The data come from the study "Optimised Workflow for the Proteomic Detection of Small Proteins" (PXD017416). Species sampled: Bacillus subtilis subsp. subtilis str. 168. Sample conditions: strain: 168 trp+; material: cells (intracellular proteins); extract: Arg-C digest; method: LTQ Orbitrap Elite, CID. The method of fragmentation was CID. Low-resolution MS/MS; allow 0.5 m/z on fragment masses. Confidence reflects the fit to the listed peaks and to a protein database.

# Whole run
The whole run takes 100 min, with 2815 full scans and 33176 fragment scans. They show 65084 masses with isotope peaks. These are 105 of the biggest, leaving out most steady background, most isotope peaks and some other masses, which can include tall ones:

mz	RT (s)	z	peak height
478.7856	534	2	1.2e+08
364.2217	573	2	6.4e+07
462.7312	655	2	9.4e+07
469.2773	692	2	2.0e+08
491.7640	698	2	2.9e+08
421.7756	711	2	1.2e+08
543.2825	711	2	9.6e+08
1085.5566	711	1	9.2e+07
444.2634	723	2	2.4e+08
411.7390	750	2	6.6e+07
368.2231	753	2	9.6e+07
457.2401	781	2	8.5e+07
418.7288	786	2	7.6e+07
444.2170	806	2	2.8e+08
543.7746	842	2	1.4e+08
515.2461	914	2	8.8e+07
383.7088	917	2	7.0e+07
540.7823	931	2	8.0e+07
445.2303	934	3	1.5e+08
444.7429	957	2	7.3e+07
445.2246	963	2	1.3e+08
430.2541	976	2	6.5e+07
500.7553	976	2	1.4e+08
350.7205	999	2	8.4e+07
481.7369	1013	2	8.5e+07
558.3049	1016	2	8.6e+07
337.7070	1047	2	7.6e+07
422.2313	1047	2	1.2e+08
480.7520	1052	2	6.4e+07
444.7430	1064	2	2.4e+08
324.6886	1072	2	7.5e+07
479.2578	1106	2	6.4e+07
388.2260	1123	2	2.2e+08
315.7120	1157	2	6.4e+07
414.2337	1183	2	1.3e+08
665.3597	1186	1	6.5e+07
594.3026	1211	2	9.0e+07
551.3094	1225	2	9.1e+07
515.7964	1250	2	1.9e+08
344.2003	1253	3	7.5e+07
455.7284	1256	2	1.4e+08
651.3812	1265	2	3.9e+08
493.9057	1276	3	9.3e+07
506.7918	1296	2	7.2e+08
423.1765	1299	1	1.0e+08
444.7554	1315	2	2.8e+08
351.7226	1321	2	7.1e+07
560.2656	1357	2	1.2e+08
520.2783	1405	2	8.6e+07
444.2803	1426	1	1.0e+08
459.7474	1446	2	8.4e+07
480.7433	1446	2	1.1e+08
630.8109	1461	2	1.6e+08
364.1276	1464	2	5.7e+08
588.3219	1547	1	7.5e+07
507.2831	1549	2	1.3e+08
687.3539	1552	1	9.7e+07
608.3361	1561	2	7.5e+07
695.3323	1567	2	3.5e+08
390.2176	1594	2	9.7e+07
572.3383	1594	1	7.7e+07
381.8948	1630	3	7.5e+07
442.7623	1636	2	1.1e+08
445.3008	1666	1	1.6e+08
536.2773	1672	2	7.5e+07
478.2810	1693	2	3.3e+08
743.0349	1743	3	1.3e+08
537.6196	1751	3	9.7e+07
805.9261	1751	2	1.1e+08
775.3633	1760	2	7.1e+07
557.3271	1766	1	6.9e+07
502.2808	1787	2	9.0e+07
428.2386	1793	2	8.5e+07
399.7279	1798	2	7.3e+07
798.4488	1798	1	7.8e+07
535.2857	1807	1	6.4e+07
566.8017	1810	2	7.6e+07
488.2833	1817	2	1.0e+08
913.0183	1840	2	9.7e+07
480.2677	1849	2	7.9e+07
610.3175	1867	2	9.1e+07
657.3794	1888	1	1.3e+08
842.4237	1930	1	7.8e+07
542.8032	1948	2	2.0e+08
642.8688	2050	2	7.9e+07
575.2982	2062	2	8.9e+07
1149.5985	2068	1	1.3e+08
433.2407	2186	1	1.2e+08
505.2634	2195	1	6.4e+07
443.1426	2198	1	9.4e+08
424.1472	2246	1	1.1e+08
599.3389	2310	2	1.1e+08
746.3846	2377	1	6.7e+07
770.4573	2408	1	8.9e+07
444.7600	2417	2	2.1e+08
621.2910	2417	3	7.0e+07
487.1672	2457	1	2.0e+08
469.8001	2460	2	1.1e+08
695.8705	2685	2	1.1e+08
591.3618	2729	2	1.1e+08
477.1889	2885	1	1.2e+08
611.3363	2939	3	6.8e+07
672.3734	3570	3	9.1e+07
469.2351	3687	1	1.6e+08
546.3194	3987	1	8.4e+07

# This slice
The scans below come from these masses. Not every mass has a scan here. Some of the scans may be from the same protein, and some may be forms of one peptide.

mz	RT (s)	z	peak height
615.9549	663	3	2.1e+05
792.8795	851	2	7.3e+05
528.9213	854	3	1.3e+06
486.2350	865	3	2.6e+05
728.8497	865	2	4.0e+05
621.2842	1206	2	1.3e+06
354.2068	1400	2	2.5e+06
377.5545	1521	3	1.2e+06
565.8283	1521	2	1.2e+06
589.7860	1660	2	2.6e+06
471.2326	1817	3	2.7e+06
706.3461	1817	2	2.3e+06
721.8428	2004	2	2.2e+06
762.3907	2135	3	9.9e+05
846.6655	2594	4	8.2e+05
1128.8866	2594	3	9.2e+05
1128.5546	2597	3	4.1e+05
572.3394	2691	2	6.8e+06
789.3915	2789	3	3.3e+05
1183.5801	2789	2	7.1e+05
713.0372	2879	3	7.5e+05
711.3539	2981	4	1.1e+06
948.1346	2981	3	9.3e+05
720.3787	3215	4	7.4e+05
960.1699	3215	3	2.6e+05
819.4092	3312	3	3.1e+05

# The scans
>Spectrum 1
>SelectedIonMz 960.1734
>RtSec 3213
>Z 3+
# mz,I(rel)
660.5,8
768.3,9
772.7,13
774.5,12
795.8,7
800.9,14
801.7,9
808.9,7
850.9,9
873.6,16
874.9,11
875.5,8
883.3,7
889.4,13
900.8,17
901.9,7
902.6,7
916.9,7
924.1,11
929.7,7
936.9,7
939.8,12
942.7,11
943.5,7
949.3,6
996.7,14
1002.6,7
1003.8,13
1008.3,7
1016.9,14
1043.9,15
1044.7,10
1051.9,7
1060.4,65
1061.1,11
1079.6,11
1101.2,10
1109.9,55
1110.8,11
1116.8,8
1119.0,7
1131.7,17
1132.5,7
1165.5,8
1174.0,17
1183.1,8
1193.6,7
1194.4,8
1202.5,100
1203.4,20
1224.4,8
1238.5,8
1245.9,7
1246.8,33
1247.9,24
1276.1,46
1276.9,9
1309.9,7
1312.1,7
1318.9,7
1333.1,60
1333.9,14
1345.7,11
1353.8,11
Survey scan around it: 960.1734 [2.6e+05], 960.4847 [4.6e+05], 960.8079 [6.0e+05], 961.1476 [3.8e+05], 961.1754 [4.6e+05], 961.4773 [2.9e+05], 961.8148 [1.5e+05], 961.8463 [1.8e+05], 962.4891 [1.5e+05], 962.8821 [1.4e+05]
Peptide call: ASVKEYDTNAPISKEELTELLDLATK
Probability: 99%
Matched peaks: 660.5 y_6, 795.8 y_14 2+, 900.8 y_16 2+, 902.6 y_8, 1003.8 y_9, 1008.3 b_9, 1043.9 y_19 2+, 1079.6 b_10, 1101.2 y_20 2+ or b_20-H2O 2+, 1109.9 b_20 2+, 1116.8 y_10, 1183.1 y_21 2+, 1224.4 b_22 2+, 1245.9 y_11, 1246.8 y_22 2+

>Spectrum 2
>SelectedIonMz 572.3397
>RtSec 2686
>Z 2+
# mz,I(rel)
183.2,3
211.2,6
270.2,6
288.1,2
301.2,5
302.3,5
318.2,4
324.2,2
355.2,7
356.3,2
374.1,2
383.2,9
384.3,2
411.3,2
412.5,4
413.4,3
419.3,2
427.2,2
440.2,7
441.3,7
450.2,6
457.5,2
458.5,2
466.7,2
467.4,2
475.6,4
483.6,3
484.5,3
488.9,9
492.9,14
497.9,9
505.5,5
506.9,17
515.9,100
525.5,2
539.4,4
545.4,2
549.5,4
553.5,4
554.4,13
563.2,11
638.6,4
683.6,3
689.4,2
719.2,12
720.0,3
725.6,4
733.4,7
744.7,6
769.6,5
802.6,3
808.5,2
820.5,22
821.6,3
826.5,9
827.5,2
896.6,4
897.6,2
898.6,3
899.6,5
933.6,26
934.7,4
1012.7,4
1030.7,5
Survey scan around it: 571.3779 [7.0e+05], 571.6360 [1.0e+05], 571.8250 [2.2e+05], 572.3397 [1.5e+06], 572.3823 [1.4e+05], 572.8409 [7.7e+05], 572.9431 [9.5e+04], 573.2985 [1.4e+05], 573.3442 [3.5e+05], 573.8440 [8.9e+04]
Peptide call: LPLSKVSTWL
Probability: 99%
Matched peaks: 183.2 a_2, 211.2 b_2, 318.2 y_2, 324.2 b_3, 383.2 a_4, 411.3 b_4, 419.3 y_3, 497.9 b_9-H2O 2+, 506.9 b_9 2+ or y_9-H2O 2+, 515.9 y_9 2+, 539.4 b_5, 563.2 precursor-H2O 2+, 638.6 b_6, 725.6 b_7, 733.4 y_6, 808.5 b_8-H2O, 820.5 y_7, 821.6 y_7 isotope, 826.5 b_8, 827.5 b_8 isotope, 933.6 y_8, 934.7 y_8 isotope, 1030.7 y_9

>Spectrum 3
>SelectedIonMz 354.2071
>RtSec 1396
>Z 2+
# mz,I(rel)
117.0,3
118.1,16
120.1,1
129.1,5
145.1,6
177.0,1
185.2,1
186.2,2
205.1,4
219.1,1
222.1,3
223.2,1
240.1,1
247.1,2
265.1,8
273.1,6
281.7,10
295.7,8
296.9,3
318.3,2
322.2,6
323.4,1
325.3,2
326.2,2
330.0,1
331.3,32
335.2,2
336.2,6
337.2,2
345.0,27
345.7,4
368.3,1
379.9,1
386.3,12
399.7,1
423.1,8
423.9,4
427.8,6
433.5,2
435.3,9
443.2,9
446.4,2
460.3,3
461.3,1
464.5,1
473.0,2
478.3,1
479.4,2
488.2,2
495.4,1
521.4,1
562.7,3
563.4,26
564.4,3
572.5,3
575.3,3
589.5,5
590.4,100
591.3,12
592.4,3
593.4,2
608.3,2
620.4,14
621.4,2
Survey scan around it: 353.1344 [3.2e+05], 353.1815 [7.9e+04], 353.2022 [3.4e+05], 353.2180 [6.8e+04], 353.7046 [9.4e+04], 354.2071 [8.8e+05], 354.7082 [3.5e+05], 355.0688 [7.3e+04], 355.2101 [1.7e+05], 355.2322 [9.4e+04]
Peptide call: SGKIGFV
Probability: 99%
Matched peaks: 117.0 a_2, 118.1 y_1, 145.1 b_2, 247.1 y_2-H2O, 265.1 y_2, 273.1 b_3, 295.7 b_6 2+, 322.2 y_3, 345.0 precursor-H2O 2+, 386.3 b_4, 435.3 y_4, 443.2 b_5, 563.4 y_5, 564.4 y_5 isotope, 590.4 b_6, 591.3 b_6 isotope, 620.4 y_6, 621.4 y_6 isotope

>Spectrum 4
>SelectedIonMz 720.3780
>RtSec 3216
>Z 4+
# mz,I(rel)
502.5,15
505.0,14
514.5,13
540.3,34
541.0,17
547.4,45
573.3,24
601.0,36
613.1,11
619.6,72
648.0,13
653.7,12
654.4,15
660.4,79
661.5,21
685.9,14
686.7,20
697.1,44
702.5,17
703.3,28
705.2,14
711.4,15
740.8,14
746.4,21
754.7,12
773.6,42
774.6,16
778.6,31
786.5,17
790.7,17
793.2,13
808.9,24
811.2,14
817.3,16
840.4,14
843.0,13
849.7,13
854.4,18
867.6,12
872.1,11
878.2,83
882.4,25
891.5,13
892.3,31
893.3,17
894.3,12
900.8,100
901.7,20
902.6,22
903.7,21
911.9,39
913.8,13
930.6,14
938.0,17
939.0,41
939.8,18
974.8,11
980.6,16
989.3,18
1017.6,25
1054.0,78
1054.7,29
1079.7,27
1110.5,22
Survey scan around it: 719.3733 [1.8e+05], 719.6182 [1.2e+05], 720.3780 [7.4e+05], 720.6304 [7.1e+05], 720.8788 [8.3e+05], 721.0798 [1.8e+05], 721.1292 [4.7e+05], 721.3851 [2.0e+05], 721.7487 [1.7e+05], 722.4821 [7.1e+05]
Same neutral mass as scan 1, in a different charge state and at about the same time. Recurring here: that scan's b_10, y_6, y_8 and y_16 2+.
Peptide call: ASVKEYDTNAPISKEELTELLDLATK
Probability: 99%
Matched peaks: 505.0 b_9 2+, 540.3 b_10 2+, 547.4 y_5, 601.0 y_16 3+, 660.4 y_6, 661.5 y_6 isotope, 773.6 y_7, 774.6 y_7 isotope, 878.2 b_24 3+, 900.8 y_16 2+, 902.6 y_8, 911.9 b_25 3+, 939.0 b_17 2+, 989.3 b_18 2+, 1054.0 b_19 2+, 1079.7 b_10

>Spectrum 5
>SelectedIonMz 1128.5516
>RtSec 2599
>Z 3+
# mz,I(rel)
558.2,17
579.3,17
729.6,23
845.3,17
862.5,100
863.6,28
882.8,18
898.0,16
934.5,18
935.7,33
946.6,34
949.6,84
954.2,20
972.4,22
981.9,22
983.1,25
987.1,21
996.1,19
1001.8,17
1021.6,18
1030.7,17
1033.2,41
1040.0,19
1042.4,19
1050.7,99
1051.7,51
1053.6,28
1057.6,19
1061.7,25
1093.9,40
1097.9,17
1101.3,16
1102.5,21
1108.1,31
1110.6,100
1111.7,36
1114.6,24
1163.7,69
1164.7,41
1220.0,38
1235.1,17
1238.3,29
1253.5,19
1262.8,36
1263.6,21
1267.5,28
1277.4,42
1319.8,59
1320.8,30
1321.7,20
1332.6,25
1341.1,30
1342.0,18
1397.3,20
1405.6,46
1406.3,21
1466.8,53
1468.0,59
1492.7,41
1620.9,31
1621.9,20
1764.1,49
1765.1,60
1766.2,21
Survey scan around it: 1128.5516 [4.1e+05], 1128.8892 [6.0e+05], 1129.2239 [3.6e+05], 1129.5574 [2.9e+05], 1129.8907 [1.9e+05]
Peptide call: METNVEKNSGTATEKPSLFGVITSPSVQFER
Probability: 90%
Matched peaks: 579.3 y_4, 862.5 y_7, 863.6 y_7 isotope, 882.8 y_16 2+, 946.6 b_8 or y_17 2+, 949.6 y_8, 1033.2 b_19 2+, 1042.4 y_29 3+, 1050.7 y_9, 1051.7 y_9 isotope, 1061.7 b_20 2+ or y_19 2+, 1163.7 y_10, 1164.7 y_10 isotope, 1220.0 y_23 2+, 1262.8 y_11, 1319.8 y_12, 1320.8 y_12 isotope, 1341.1 y_25 2+, 1405.6 y_26 2+, 1466.8 y_13, 1492.7 b_14, 1620.9 b_15, 1621.9 b_15 isotope, 1764.1 y_16, 1765.1 y_16 isotope

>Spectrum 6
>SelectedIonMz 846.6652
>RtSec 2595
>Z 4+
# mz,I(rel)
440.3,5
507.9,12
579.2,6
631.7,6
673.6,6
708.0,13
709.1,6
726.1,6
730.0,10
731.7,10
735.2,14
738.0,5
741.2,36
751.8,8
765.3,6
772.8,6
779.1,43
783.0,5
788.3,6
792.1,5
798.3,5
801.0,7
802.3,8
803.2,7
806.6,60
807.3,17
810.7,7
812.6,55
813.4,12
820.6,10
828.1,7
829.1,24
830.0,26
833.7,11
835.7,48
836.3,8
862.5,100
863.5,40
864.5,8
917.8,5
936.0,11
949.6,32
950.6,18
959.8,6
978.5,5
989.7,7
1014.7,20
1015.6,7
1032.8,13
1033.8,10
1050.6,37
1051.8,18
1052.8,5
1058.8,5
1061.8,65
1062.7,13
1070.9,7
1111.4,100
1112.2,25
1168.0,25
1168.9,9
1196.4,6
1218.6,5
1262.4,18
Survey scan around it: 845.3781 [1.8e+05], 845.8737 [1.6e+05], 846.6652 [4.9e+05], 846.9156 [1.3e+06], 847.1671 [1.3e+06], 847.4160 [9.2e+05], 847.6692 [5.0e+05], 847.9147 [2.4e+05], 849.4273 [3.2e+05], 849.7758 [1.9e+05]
Same neutral mass as scan 5, in a different charge state and at about the same time. Shared peaks include scan 5's y_4, y_7, y_8 and y_9.
Peptide call: METNVEKNSGTATEKPSLFGVITSPSVQFER
Probability: 90%
Matched peaks: 579.2 y_4, 741.2 b_21 3+, 765.3 y_6, 779.1 b_22 3+, 802.3 b_15-H2O 2+ or b_15-NH3 2+, 812.6 b_23 3+, 862.5 y_7, 863.5 y_7 isotope, 936.0 b_27 3+, 949.6 y_8, 950.6 y_8 isotope, 1050.6 y_9, 1061.8 y_19 2+ or b_20 2+, 1111.4 b_21 2+, 1168.0 b_22 2+ or y_22-NH3 2+

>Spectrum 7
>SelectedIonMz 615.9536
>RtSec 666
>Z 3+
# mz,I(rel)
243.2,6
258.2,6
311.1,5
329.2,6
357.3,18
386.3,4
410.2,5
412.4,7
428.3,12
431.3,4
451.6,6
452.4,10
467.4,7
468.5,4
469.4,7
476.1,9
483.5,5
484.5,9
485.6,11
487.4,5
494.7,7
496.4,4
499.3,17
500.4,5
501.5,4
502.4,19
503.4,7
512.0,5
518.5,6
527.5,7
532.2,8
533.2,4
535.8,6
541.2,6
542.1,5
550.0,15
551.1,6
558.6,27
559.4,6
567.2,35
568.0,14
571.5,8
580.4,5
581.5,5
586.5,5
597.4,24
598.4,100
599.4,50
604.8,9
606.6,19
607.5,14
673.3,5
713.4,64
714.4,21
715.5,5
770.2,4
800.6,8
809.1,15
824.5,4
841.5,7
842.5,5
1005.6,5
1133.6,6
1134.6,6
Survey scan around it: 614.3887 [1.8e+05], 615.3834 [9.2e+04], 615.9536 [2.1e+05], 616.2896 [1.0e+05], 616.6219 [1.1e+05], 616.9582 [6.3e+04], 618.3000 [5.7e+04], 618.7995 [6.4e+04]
Peptide call: TKNQNQYQQPNPDDR
Probability: 99%
Matched peaks: 357.3 y_6 2+, 485.6 y_8 2+, 502.4 y_4, 567.2 y_9 2+ or b_9 2+, 586.5 b_5, 713.4 y_6, 809.1 y_13 2+, 841.5 y_7, 842.5 y_7 isotope, 1005.6 b_8, 1133.6 b_9

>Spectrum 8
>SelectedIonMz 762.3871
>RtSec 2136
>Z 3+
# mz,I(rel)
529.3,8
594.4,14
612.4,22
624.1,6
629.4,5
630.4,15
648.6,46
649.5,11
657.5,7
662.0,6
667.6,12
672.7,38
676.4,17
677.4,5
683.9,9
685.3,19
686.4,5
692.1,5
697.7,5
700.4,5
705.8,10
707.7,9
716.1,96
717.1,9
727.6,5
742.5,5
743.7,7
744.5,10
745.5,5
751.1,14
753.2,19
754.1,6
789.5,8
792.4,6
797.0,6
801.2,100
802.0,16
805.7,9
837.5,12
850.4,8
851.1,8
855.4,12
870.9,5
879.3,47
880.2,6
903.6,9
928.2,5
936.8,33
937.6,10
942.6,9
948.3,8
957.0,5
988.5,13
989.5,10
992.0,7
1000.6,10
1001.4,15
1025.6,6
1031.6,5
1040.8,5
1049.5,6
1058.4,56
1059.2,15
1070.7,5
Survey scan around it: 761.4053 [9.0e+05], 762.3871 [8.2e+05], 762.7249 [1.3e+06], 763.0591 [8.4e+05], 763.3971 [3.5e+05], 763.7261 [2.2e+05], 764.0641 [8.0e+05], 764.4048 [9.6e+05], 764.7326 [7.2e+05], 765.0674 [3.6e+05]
Peptide call: GLDQDGVGISPSKQNLSDDVIK
Probability: 99%
Matched peaks: 529.3 b_5, 624.1 y_11 2+, 672.7 y_12 2+, 676.4 y_6, 677.4 y_6 isotope, 685.3 b_7, 686.4 b_7 isotope, 692.1 b_14 2+, 705.8 y_20 3+, 716.1 y_13 2+, 742.5 b_8, 789.5 y_7, 801.2 y_15 2+, 805.7 b_16 2+, 850.4 y_16 2+, 855.4 b_9, 879.3 y_17 2+, 903.6 y_8, 936.8 y_18 2+, 942.6 b_10, 1000.6 y_19 2+, 1031.6 y_9, 1058.4 y_20 2+

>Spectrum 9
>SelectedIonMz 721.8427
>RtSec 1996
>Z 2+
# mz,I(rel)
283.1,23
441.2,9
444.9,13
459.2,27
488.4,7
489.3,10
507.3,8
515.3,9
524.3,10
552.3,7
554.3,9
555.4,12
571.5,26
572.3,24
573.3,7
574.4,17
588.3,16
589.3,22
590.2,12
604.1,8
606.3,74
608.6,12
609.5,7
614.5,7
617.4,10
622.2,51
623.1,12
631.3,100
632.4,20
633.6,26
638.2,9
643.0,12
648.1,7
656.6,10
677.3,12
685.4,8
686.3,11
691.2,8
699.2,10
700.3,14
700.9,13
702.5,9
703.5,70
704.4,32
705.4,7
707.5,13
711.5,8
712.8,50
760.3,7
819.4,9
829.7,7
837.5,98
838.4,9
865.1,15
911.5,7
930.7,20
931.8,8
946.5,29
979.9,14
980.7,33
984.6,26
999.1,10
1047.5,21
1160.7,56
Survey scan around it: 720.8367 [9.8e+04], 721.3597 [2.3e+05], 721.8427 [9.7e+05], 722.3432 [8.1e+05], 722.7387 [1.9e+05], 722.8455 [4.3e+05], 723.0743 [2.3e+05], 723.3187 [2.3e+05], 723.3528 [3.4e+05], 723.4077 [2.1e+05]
Peptide call: ASDGKFPGGETLTY
Probability: 99%
Matched peaks: 283.1 y_2, 441.2 b_5-H2O, 459.2 b_5, 588.3 b_6-H2O, 589.3 b_6-NH3, 606.3 b_6, 631.3 b_13 2+, 643.0 y_12 2+, 685.4 b_7-H2O, 686.3 b_7-NH3 or y_13 2+, 703.5 b_7, 704.4 b_7 isotope, 712.8 precursor-H2O 2+, 760.3 b_8, 819.4 y_8-H2O, 837.5 y_8, 838.4 y_8 isotope, 946.5 b_10, 984.6 y_9, 1047.5 b_11, 1160.7 b_12

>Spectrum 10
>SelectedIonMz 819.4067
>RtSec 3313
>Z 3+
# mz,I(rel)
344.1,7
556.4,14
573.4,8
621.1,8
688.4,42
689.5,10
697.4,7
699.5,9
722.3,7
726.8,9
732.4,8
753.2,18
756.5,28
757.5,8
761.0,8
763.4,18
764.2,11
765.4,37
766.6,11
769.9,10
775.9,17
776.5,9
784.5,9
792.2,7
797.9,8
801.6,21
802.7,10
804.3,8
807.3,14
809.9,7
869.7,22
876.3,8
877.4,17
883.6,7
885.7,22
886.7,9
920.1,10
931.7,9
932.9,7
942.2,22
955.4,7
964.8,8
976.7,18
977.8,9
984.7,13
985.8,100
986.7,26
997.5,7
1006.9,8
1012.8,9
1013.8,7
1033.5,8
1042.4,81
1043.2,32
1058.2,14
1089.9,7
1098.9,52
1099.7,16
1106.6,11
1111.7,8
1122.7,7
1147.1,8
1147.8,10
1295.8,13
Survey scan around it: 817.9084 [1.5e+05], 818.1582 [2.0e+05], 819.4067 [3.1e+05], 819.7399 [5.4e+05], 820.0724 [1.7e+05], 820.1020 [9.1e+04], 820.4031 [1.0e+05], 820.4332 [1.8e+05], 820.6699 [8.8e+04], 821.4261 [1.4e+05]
Peptide call: YPIISIEDGLDENDWEGHKLL
Probability: 99%
Matched peaks: 556.4 b_5-H2O or y_9 2+, 621.1 y_10 2+, 763.4 y_13 2+, 765.4 y_20 3+, 775.9 b_20 3+, 876.3 y_15-H2O 2+, 885.7 y_15 2+, 942.2 y_16 2+, 985.8 y_17 2+, 997.5 y_8, 1042.4 y_18 2+ or b_18 2+, 1098.9 y_19 2+, 1106.6 b_19 2+, 1111.7 y_9, 1147.1 y_20 2+

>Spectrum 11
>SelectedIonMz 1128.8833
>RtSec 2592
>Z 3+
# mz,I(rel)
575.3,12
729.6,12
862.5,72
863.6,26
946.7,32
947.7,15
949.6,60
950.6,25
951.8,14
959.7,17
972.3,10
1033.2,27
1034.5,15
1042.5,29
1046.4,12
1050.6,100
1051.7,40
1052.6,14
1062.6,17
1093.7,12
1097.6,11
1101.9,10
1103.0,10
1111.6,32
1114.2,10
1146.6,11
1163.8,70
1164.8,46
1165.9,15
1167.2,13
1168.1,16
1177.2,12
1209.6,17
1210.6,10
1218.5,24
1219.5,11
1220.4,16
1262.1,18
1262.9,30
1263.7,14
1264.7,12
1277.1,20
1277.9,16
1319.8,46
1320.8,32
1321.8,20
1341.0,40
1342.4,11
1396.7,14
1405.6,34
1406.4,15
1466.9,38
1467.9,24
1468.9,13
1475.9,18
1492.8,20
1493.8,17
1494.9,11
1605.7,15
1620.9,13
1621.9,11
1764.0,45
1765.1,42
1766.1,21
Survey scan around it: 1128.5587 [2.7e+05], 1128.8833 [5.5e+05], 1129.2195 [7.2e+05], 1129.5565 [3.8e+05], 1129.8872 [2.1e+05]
Relative to scan 5, the neutral mass is about 1.00 Da heavier. Recurring here: that scan's y_9, y_10, y_12, y_13, y_16, y_25 2+, y_26 2+ and y_29 3+.
Peptide call: METNVEKN[Deamidated]SGTATEKPSLFGVITSPSVQFER
Probability: 95%
Matched peaks: 575.3 b_5, 862.5 y_7, 863.6 y_7 isotope, 946.7 y_17 2+, 949.6 y_8, 950.6 y_8 isotope, 1042.5 y_29 3+, 1050.6 y_9, 1051.7 y_9 isotope, 1097.6 y_20 2+, 1111.6 b_21 2+, 1163.8 y_10, 1164.8 y_10 isotope, 1167.2 y_22-H2O 2+, 1168.1 b_22 2+, 1277.1 y_24 2+, 1319.8 y_12, 1320.8 y_12 isotope, 1341.0 y_25 2+, 1405.6 y_26 2+, 1466.9 y_13, 1764.0 y_16, 1765.1 y_16 isotope

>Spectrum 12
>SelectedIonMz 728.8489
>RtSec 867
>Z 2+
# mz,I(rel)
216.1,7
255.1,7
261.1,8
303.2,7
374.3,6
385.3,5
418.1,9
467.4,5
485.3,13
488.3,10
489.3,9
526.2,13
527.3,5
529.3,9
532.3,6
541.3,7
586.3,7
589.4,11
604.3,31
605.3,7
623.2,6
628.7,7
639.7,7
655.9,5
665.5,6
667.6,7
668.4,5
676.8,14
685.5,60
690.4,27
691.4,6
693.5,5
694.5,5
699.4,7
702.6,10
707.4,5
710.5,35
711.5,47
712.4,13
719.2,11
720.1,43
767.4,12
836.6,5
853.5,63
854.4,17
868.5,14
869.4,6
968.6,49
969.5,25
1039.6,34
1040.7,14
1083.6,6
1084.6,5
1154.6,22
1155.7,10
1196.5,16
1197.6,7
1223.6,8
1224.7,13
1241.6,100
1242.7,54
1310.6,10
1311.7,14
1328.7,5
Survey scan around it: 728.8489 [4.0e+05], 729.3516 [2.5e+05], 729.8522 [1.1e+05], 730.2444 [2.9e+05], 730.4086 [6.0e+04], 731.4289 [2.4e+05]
Peptide call: SKSDADYTTNLNK
Probability: 99%
Matched peaks: 216.1 b_2, 261.1 y_2, 303.2 b_3, 374.3 y_3, 418.1 b_4, 488.3 y_4, 489.3 b_5, 586.3 b_6-H2O, 589.4 y_5, 604.3 b_6, 605.3 b_6 isotope, 655.9 b_12 2+, 685.5 y_12 2+, 690.4 y_6, 691.4 y_6 isotope, 720.1 precursor-H2O 2+, 767.4 b_7, 836.6 y_7-NH3, 853.5 y_7, 854.4 y_7 isotope, 868.5 b_8, 869.4 b_8 isotope, 968.6 y_8, 969.5 b_9, 1039.6 y_9, 1040.7 y_9 isotope, 1083.6 b_10, 1084.6 b_10 isotope, 1154.6 y_10, 1155.7 y_10 isotope, 1196.5 b_11, 1197.6 b_11 isotope, 1223.6 y_11-H2O, 1241.6 y_11, 1242.7 y_11 isotope, 1310.6 b_12

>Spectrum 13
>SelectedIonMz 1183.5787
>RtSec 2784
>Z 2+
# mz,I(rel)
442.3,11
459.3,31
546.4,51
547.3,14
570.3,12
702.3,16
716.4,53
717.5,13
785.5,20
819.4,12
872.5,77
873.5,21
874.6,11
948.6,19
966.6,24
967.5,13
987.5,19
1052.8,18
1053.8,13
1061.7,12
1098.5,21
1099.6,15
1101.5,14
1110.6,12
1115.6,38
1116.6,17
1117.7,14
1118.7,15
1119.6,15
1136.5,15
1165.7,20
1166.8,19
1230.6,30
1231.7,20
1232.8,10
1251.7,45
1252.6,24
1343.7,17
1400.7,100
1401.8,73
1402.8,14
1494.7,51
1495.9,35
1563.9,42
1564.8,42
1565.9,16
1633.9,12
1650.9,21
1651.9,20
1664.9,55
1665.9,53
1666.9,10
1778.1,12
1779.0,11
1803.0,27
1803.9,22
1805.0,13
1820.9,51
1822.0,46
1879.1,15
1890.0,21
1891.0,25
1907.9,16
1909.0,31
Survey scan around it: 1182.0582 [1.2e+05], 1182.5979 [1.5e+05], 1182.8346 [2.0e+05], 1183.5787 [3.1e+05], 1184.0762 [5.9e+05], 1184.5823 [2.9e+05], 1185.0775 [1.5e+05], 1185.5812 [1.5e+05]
Peptide call: FPGGETLTYGLDQDGVGISPSKQ
Probability: 99%
Matched peaks: 442.3 y_4-NH3, 459.3 y_4, 546.4 y_5, 547.3 y_5 isotope, 702.3 b_7, 716.4 y_7, 717.5 y_7 isotope, 785.5 b_8-H2O, 872.5 y_9, 873.5 y_9 isotope, 948.6 b_9-H2O, 966.6 b_9, 967.5 b_9 isotope, 987.5 y_10, 1061.7 y_21 2+, 1098.5 y_11-NH3, 1099.6 y_11-NH3 isotope, 1115.6 y_11, 1116.6 y_11 isotope, 1136.5 b_11, 1230.6 y_12, 1231.7 y_12 isotope, 1251.7 b_12, 1252.6 b_12 isotope, 1343.7 y_13, 1400.7 y_14, 1401.8 y_14 isotope, 1494.7 b_14, 1495.9 b_14 isotope, 1563.9 y_15, 1564.8 y_15 isotope, 1633.9 b_16-NH3, 1650.9 b_16, 1651.9 b_16 isotope, 1664.9 y_16, 1665.9 y_16 isotope, 1778.1 y_17, 1779.0 y_17 isotope, 1803.0 b_18-H2O, 1803.9 b_18-H2O isotope, 1820.9 b_18, 1822.0 b_18 isotope, 1890.0 b_19-H2O, 1891.0 b_19-H2O isotope, 1907.9 b_19

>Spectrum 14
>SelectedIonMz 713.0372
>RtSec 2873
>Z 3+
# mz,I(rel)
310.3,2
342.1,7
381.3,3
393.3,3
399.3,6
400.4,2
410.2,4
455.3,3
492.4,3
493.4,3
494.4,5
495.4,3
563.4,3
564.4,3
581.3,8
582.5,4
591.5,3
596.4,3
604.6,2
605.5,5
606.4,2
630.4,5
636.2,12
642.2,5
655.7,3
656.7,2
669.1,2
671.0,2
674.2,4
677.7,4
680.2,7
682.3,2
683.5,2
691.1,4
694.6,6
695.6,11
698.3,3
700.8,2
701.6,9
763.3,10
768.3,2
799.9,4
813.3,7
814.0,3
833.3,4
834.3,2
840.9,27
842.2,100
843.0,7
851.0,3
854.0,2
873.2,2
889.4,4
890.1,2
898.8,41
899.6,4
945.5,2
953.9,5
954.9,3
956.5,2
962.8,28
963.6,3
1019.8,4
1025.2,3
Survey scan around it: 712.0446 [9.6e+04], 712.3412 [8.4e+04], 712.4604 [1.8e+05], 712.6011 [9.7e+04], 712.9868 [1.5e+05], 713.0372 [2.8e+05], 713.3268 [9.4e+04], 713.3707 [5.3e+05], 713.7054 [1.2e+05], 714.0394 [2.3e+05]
Peptide call: VNQIGTLTETFDAIEMAKR
Probability: 99%
Matched peaks: 342.1 b_3, 455.3 b_4, 636.2 y_17-H2O 3+, 695.6 b_13 2+, 763.3 y_13 2+, 842.2 y_15 2+, 898.8 y_16 2+, 956.5 b_9, 962.8 y_17 2+

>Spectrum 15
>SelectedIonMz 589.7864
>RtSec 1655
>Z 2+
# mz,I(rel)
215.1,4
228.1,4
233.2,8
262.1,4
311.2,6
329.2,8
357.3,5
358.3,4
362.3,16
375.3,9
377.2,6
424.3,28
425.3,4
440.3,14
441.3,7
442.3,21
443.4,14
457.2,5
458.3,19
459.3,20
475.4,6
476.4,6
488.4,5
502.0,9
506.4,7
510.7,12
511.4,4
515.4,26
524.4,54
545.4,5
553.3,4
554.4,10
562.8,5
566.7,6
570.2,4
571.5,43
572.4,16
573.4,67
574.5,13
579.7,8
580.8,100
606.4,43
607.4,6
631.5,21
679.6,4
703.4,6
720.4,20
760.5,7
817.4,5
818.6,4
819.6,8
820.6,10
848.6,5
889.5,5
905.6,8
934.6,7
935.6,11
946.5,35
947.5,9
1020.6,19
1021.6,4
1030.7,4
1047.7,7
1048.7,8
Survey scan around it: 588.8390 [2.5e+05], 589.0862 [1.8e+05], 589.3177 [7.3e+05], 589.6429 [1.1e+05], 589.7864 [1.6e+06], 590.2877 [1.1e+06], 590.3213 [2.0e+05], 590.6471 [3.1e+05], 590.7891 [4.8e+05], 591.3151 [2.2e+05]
Relative to scan 9, the neutral mass is about 264.11 Da lighter. Recurring here: that scan's b_5, b_6, b_7, b_8, b_10 and b_11. Shifted by that mass: scan 9's y_8 to 573.4 (y_6 here), y_9 to 720.4 (y_7 here).
Peptide call: ASDGKFPGGETL
Probability: 99%
Matched peaks: 215.1 y_2-H2O, 233.2 y_2, 362.3 y_3, 442.3 b_5-NH3, 458.3 y_5-H2O, 459.3 b_5, 476.4 y_5, 502.0 y_10-H2O 2+, 524.4 b_11 2+, 554.4 y_11 2+, 573.4 y_6, 574.5 y_6 isotope, 580.8 precursor-H2O 2+, 606.4 b_6, 607.4 b_6 isotope, 703.4 b_7, 720.4 y_7, 760.5 b_8, 817.4 b_9, 848.6 y_8, 905.6 y_9, 946.5 b_10, 947.5 b_10 isotope, 1020.6 y_10, 1021.6 y_10 isotope, 1047.7 b_11

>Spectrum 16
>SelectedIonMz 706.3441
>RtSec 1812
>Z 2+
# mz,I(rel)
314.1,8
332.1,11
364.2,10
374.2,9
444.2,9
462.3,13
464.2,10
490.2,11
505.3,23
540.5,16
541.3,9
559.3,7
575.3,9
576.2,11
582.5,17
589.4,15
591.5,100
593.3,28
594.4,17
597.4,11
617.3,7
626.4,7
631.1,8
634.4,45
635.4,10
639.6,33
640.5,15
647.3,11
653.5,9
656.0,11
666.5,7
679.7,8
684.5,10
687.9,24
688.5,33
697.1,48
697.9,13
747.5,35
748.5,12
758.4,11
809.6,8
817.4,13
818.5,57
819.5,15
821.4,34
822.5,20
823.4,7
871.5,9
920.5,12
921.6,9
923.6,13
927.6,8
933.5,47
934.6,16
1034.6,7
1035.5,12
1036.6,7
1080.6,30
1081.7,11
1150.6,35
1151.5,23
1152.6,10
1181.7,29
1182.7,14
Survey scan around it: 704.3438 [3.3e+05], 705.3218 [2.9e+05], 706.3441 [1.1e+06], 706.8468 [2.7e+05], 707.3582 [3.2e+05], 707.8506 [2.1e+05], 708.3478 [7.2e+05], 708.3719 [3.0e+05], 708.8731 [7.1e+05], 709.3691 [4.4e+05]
Peptide call: TETFDAIEMAKR
Probability: 99%
Matched peaks: 314.1 b_3-H2O, 332.1 b_3, 374.2 y_3 or y_6 2+, 505.3 y_4, 576.2 b_5-H2O, 591.5 y_10 2+, 617.3 y_5-NH3, 634.4 y_5, 635.4 y_5 isotope, 647.3 b_6-H2O, 656.0 y_11 2+, 697.1 precursor-H2O 2+, 747.5 y_6, 748.5 y_6 isotope, 818.5 y_7, 819.5 y_7 isotope, 933.5 y_8, 934.6 y_8 isotope, 1080.6 y_9, 1081.7 y_9 isotope, 1181.7 y_10, 1182.7 y_10 isotope

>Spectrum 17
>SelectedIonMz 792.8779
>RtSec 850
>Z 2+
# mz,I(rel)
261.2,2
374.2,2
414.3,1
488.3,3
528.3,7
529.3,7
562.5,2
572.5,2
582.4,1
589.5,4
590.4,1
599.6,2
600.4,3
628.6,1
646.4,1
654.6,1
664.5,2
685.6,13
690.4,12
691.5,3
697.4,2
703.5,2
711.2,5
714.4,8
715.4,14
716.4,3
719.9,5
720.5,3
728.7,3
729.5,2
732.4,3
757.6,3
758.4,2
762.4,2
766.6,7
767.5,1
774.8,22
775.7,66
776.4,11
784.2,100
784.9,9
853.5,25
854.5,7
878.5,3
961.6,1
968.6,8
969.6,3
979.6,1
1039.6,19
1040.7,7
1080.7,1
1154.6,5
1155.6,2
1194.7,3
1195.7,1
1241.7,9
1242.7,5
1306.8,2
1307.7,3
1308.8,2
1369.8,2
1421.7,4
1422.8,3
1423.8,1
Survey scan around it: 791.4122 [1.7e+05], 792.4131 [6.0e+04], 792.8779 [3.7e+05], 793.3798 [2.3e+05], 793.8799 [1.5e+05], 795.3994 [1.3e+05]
Compared with scan 12, this peptide measures about 128.06 Da heavier. Shared peaks include scan 12's y_5, y_6, y_7, y_8, y_9, y_10, y_11 and y_12 2+. Moved by the same mass: scan 12's b_6 to 732.4 (b_7 here).
Peptide call: QSKSDADYTTNLNK
Probability: 99%
Matched peaks: 261.2 y_2, 414.3 b_4-NH3, 488.3 y_4, 528.3 b_5-H2O, 529.3 b_5-NH3, 589.5 y_5, 590.4 y_5 isotope, 600.4 b_6-NH3, 685.6 y_12 2+, 690.4 y_6, 691.5 y_6 isotope, 714.4 b_7-H2O, 715.4 b_7-NH3, 716.4 b_7-NH3 isotope, 732.4 b_7, 784.2 precursor-H2O 2+, 853.5 y_7, 854.5 y_7 isotope, 878.5 b_8-NH3, 968.6 y_8, 969.6 y_8 isotope, 1039.6 y_9, 1040.7 y_9 isotope, 1154.6 y_10, 1155.6 y_10 isotope, 1194.7 b_11-NH3, 1195.7 b_11-NH3 isotope, 1241.7 y_11, 1242.7 y_11 isotope, 1307.7 b_12-NH3, 1308.8 b_12-NH3 isotope, 1369.8 y_12, 1421.7 b_13-NH3, 1422.8 b_13-NH3 isotope

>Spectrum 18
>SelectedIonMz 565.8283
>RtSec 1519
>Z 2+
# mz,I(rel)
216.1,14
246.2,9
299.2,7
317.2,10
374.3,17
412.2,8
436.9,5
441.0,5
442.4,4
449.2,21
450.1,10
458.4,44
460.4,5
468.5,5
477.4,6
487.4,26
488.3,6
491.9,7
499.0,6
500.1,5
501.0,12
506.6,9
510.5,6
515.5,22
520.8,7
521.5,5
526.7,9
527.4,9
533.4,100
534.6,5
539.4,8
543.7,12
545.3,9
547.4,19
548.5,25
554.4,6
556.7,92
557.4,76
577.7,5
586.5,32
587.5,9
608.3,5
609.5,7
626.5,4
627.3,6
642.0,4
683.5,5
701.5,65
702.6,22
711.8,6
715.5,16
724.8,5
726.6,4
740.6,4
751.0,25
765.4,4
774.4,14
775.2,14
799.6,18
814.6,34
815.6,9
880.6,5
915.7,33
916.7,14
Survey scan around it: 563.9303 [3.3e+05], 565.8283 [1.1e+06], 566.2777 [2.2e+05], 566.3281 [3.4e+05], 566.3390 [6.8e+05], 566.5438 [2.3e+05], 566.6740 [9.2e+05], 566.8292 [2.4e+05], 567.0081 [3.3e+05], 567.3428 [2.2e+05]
Peptide call: TNTLDVLKAR
Probability: 99%
Matched peaks: 216.1 b_2, 246.2 y_2, 299.2 b_3-H2O, 317.2 b_3, 374.3 y_3, 458.4 y_8 2+, 487.4 y_4, 488.3 y_4 isotope, 515.5 y_9 2+, 545.3 b_5, 556.7 precursor-H2O 2+, 586.5 y_5, 587.5 y_5 isotope, 626.5 b_6-H2O, 627.3 b_6-NH3, 683.5 y_6-H2O, 701.5 y_6, 702.6 y_6 isotope, 814.6 y_7, 815.6 y_7 isotope, 915.7 y_8, 916.7 y_8 isotope

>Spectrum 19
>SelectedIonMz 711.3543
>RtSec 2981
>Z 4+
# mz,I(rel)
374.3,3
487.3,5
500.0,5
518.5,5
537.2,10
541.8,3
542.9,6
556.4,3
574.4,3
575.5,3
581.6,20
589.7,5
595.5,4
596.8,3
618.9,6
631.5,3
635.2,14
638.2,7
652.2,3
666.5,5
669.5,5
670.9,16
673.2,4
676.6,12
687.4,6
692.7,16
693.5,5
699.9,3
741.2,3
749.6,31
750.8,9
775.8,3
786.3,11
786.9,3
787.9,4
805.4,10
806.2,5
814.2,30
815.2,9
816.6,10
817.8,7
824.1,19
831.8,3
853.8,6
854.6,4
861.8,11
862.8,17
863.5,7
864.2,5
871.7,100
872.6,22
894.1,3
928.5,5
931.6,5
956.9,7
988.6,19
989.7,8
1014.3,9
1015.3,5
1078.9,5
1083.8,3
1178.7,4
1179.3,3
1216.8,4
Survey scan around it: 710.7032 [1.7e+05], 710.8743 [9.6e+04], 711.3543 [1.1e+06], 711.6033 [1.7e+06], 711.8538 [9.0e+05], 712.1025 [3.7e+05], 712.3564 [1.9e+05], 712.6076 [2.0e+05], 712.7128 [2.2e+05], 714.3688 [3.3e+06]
Peptide call: YPIISIEDGLDENDWEGHKLLTER
Probability: 99%
Matched peaks: 374.3 b_3, 487.3 b_4, 518.5 y_4, 556.4 b_5-H2O, 574.4 b_5, 581.6 y_14 3+, 631.5 y_5, 635.2 y_10 2+, 676.6 y_17 3+, 687.4 b_6, 692.7 y_11 2+, 749.6 y_12 2+, 786.3 y_20 3+, 814.2 y_13 2+, 816.6 b_7, 824.1 y_21 3+, 861.8 y_22 3+, 871.7 y_14 2+, 931.6 b_8, 988.6 b_9, 989.7 b_9 isotope, 1014.3 y_17 2+, 1178.7 y_20 2+, 1216.8 b_11

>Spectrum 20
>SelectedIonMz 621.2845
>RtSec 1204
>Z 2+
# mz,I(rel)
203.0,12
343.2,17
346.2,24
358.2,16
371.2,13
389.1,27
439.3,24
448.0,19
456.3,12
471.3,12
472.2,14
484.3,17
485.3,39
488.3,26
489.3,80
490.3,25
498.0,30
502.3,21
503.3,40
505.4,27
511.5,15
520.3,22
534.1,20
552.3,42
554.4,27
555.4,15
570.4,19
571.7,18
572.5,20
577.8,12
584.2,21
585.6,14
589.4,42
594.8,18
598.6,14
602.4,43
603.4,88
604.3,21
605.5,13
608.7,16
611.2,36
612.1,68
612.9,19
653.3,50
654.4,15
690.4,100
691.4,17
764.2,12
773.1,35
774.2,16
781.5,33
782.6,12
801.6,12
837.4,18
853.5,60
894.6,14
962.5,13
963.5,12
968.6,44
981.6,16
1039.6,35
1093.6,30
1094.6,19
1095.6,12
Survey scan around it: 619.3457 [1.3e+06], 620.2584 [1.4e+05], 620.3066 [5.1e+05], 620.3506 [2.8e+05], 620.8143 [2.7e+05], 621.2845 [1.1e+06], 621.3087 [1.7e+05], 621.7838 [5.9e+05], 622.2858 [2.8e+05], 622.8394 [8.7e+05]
Against scan 12, this peptide measures about 215.13 Da lighter. The peaks in common include scan 12's y_4, y_5, y_6, y_7, y_8 and y_9. Shifted by that mass: that scan's b_4 to 203.0 (b_2 here), b_6 to 389.1 (b_4 here), b_7 to 552.3 (b_5 here), b_8 to 653.3 (b_6 here), b_11 to 981.6 (b_9 here).
Peptide call: SDADYTTNLNK
Probability: 99%
Matched peaks: 203.0 b_2, 371.2 b_4-H2O, 389.1 b_4, 471.3 y_4-NH3, 488.3 y_4, 520.3 y_9 2+, 552.3 b_5, 589.4 y_5, 612.1 precursor-H2O 2+, 653.3 b_6, 654.4 b_6 isotope, 690.4 y_6, 691.4 y_6 isotope, 853.5 y_7, 968.6 y_8, 981.6 b_9, 1039.6 y_9

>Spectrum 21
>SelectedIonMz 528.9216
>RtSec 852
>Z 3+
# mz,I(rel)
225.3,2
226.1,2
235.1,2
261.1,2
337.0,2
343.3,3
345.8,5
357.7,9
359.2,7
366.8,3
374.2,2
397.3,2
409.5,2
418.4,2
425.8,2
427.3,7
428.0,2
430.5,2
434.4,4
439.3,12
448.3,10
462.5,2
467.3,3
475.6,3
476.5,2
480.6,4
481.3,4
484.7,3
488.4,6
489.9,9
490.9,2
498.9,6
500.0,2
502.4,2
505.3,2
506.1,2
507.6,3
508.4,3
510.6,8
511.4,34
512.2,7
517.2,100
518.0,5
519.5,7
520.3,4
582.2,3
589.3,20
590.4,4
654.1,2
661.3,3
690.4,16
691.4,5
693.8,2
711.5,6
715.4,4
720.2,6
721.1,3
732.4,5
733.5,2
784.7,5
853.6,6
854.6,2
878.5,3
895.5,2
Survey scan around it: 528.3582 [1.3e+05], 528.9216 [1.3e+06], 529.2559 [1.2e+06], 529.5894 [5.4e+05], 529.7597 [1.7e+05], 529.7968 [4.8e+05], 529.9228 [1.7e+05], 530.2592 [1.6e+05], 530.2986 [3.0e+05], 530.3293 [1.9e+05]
Same neutral mass as scan 17, in a different charge state and at about the same time. Recurring here: scan 17's b_7, y_2, y_4, y_5 and y_6.
Peptide call: QSKSDADYTTNLNK
Probability: 99%
Matched peaks: 261.1 y_2, 357.7 b_7-H2O 2+, 427.3 y_7 2+, 439.3 b_8-H2O 2+, 448.3 b_8 2+, 488.4 y_4, 489.9 b_9-H2O 2+, 511.4 y_9-H2O 2+, 589.3 y_5, 590.4 y_5 isotope, 690.4 y_6, 691.4 y_6 isotope, 732.4 b_7, 733.5 b_7 isotope, 895.5 b_8

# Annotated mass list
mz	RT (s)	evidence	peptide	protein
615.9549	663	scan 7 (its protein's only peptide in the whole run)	TKNQNQYQQPNPDDR	tlp (rests on one peptide)
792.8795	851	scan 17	QSKSDADYTTNLNK	nupN
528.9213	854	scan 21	QSKSDADYTTNLNK	nupN
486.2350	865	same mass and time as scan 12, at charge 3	SKSDADYTTNLNK	nupN
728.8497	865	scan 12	SKSDADYTTNLNK	nupN
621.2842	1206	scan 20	SDADYTTNLNK	nupN
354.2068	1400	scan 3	SGKIGFV	nupN
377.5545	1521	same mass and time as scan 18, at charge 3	TNTLDVLKAR	yodC
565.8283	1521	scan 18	TNTLDVLKAR	yodC
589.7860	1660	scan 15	ASDGKFPGGETL	nupN
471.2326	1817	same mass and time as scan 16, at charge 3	TETFDAIEMAKR	eno
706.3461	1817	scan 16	TETFDAIEMAKR	eno
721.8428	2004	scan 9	ASDGKFPGGETLTY	nupN
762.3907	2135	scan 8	GLDQDGVGISPSKQNLSDDVIK	nupN
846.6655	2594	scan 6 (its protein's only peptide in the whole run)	METNVEKNSGTATEKPSLFGVITSPSVQFER	yknW (rests on one peptide)
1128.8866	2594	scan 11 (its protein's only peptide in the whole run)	METNVEKN[Deamidated]SGTATEKPSLFGVITSPSVQFER	yknW (rests on one peptide)
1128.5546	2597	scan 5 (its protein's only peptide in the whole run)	METNVEKNSGTATEKPSLFGVITSPSVQFER	yknW (rests on one peptide)
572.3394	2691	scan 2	LPLSKVSTWL	yodC
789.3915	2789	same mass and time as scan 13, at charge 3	FPGGETLTYGLDQDGVGISPSKQ	nupN
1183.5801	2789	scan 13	FPGGETLTYGLDQDGVGISPSKQ	nupN
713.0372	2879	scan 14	VNQIGTLTETFDAIEMAKR	eno
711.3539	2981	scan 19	YPIISIEDGLDENDWEGHKLLTER	eno
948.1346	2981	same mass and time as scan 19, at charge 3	YPIISIEDGLDENDWEGHKLLTER	eno
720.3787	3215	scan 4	ASVKEYDTNAPISKEELTELLDLATK	yodC
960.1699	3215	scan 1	ASVKEYDTNAPISKEELTELLDLATK	yodC
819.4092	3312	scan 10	YPIISIEDGLDENDWEGHKLL	eno

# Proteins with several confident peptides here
- Scans 1, 2, 4 and 18: 3 peptides of Putative NAD(P)H nitroreductase YodC (yodC, P81102). These scans cover residues 2-37 and 193-202 of its 202 residues.
- Scans 3, 8, 9, 12, 13, 15, 17, 20 and 21: 8 peptides of ABC transporter guanosine-binding protein NupN (nupN, O05252). These scans cover residues 83-96, 164-170 and 296-331 of its 359 residues.
- Scans 10, 14, 16 and 19: 4 peptides of Enolase (eno, P37869). These scans cover residues 281-304 and 340-358 of its 430 residues.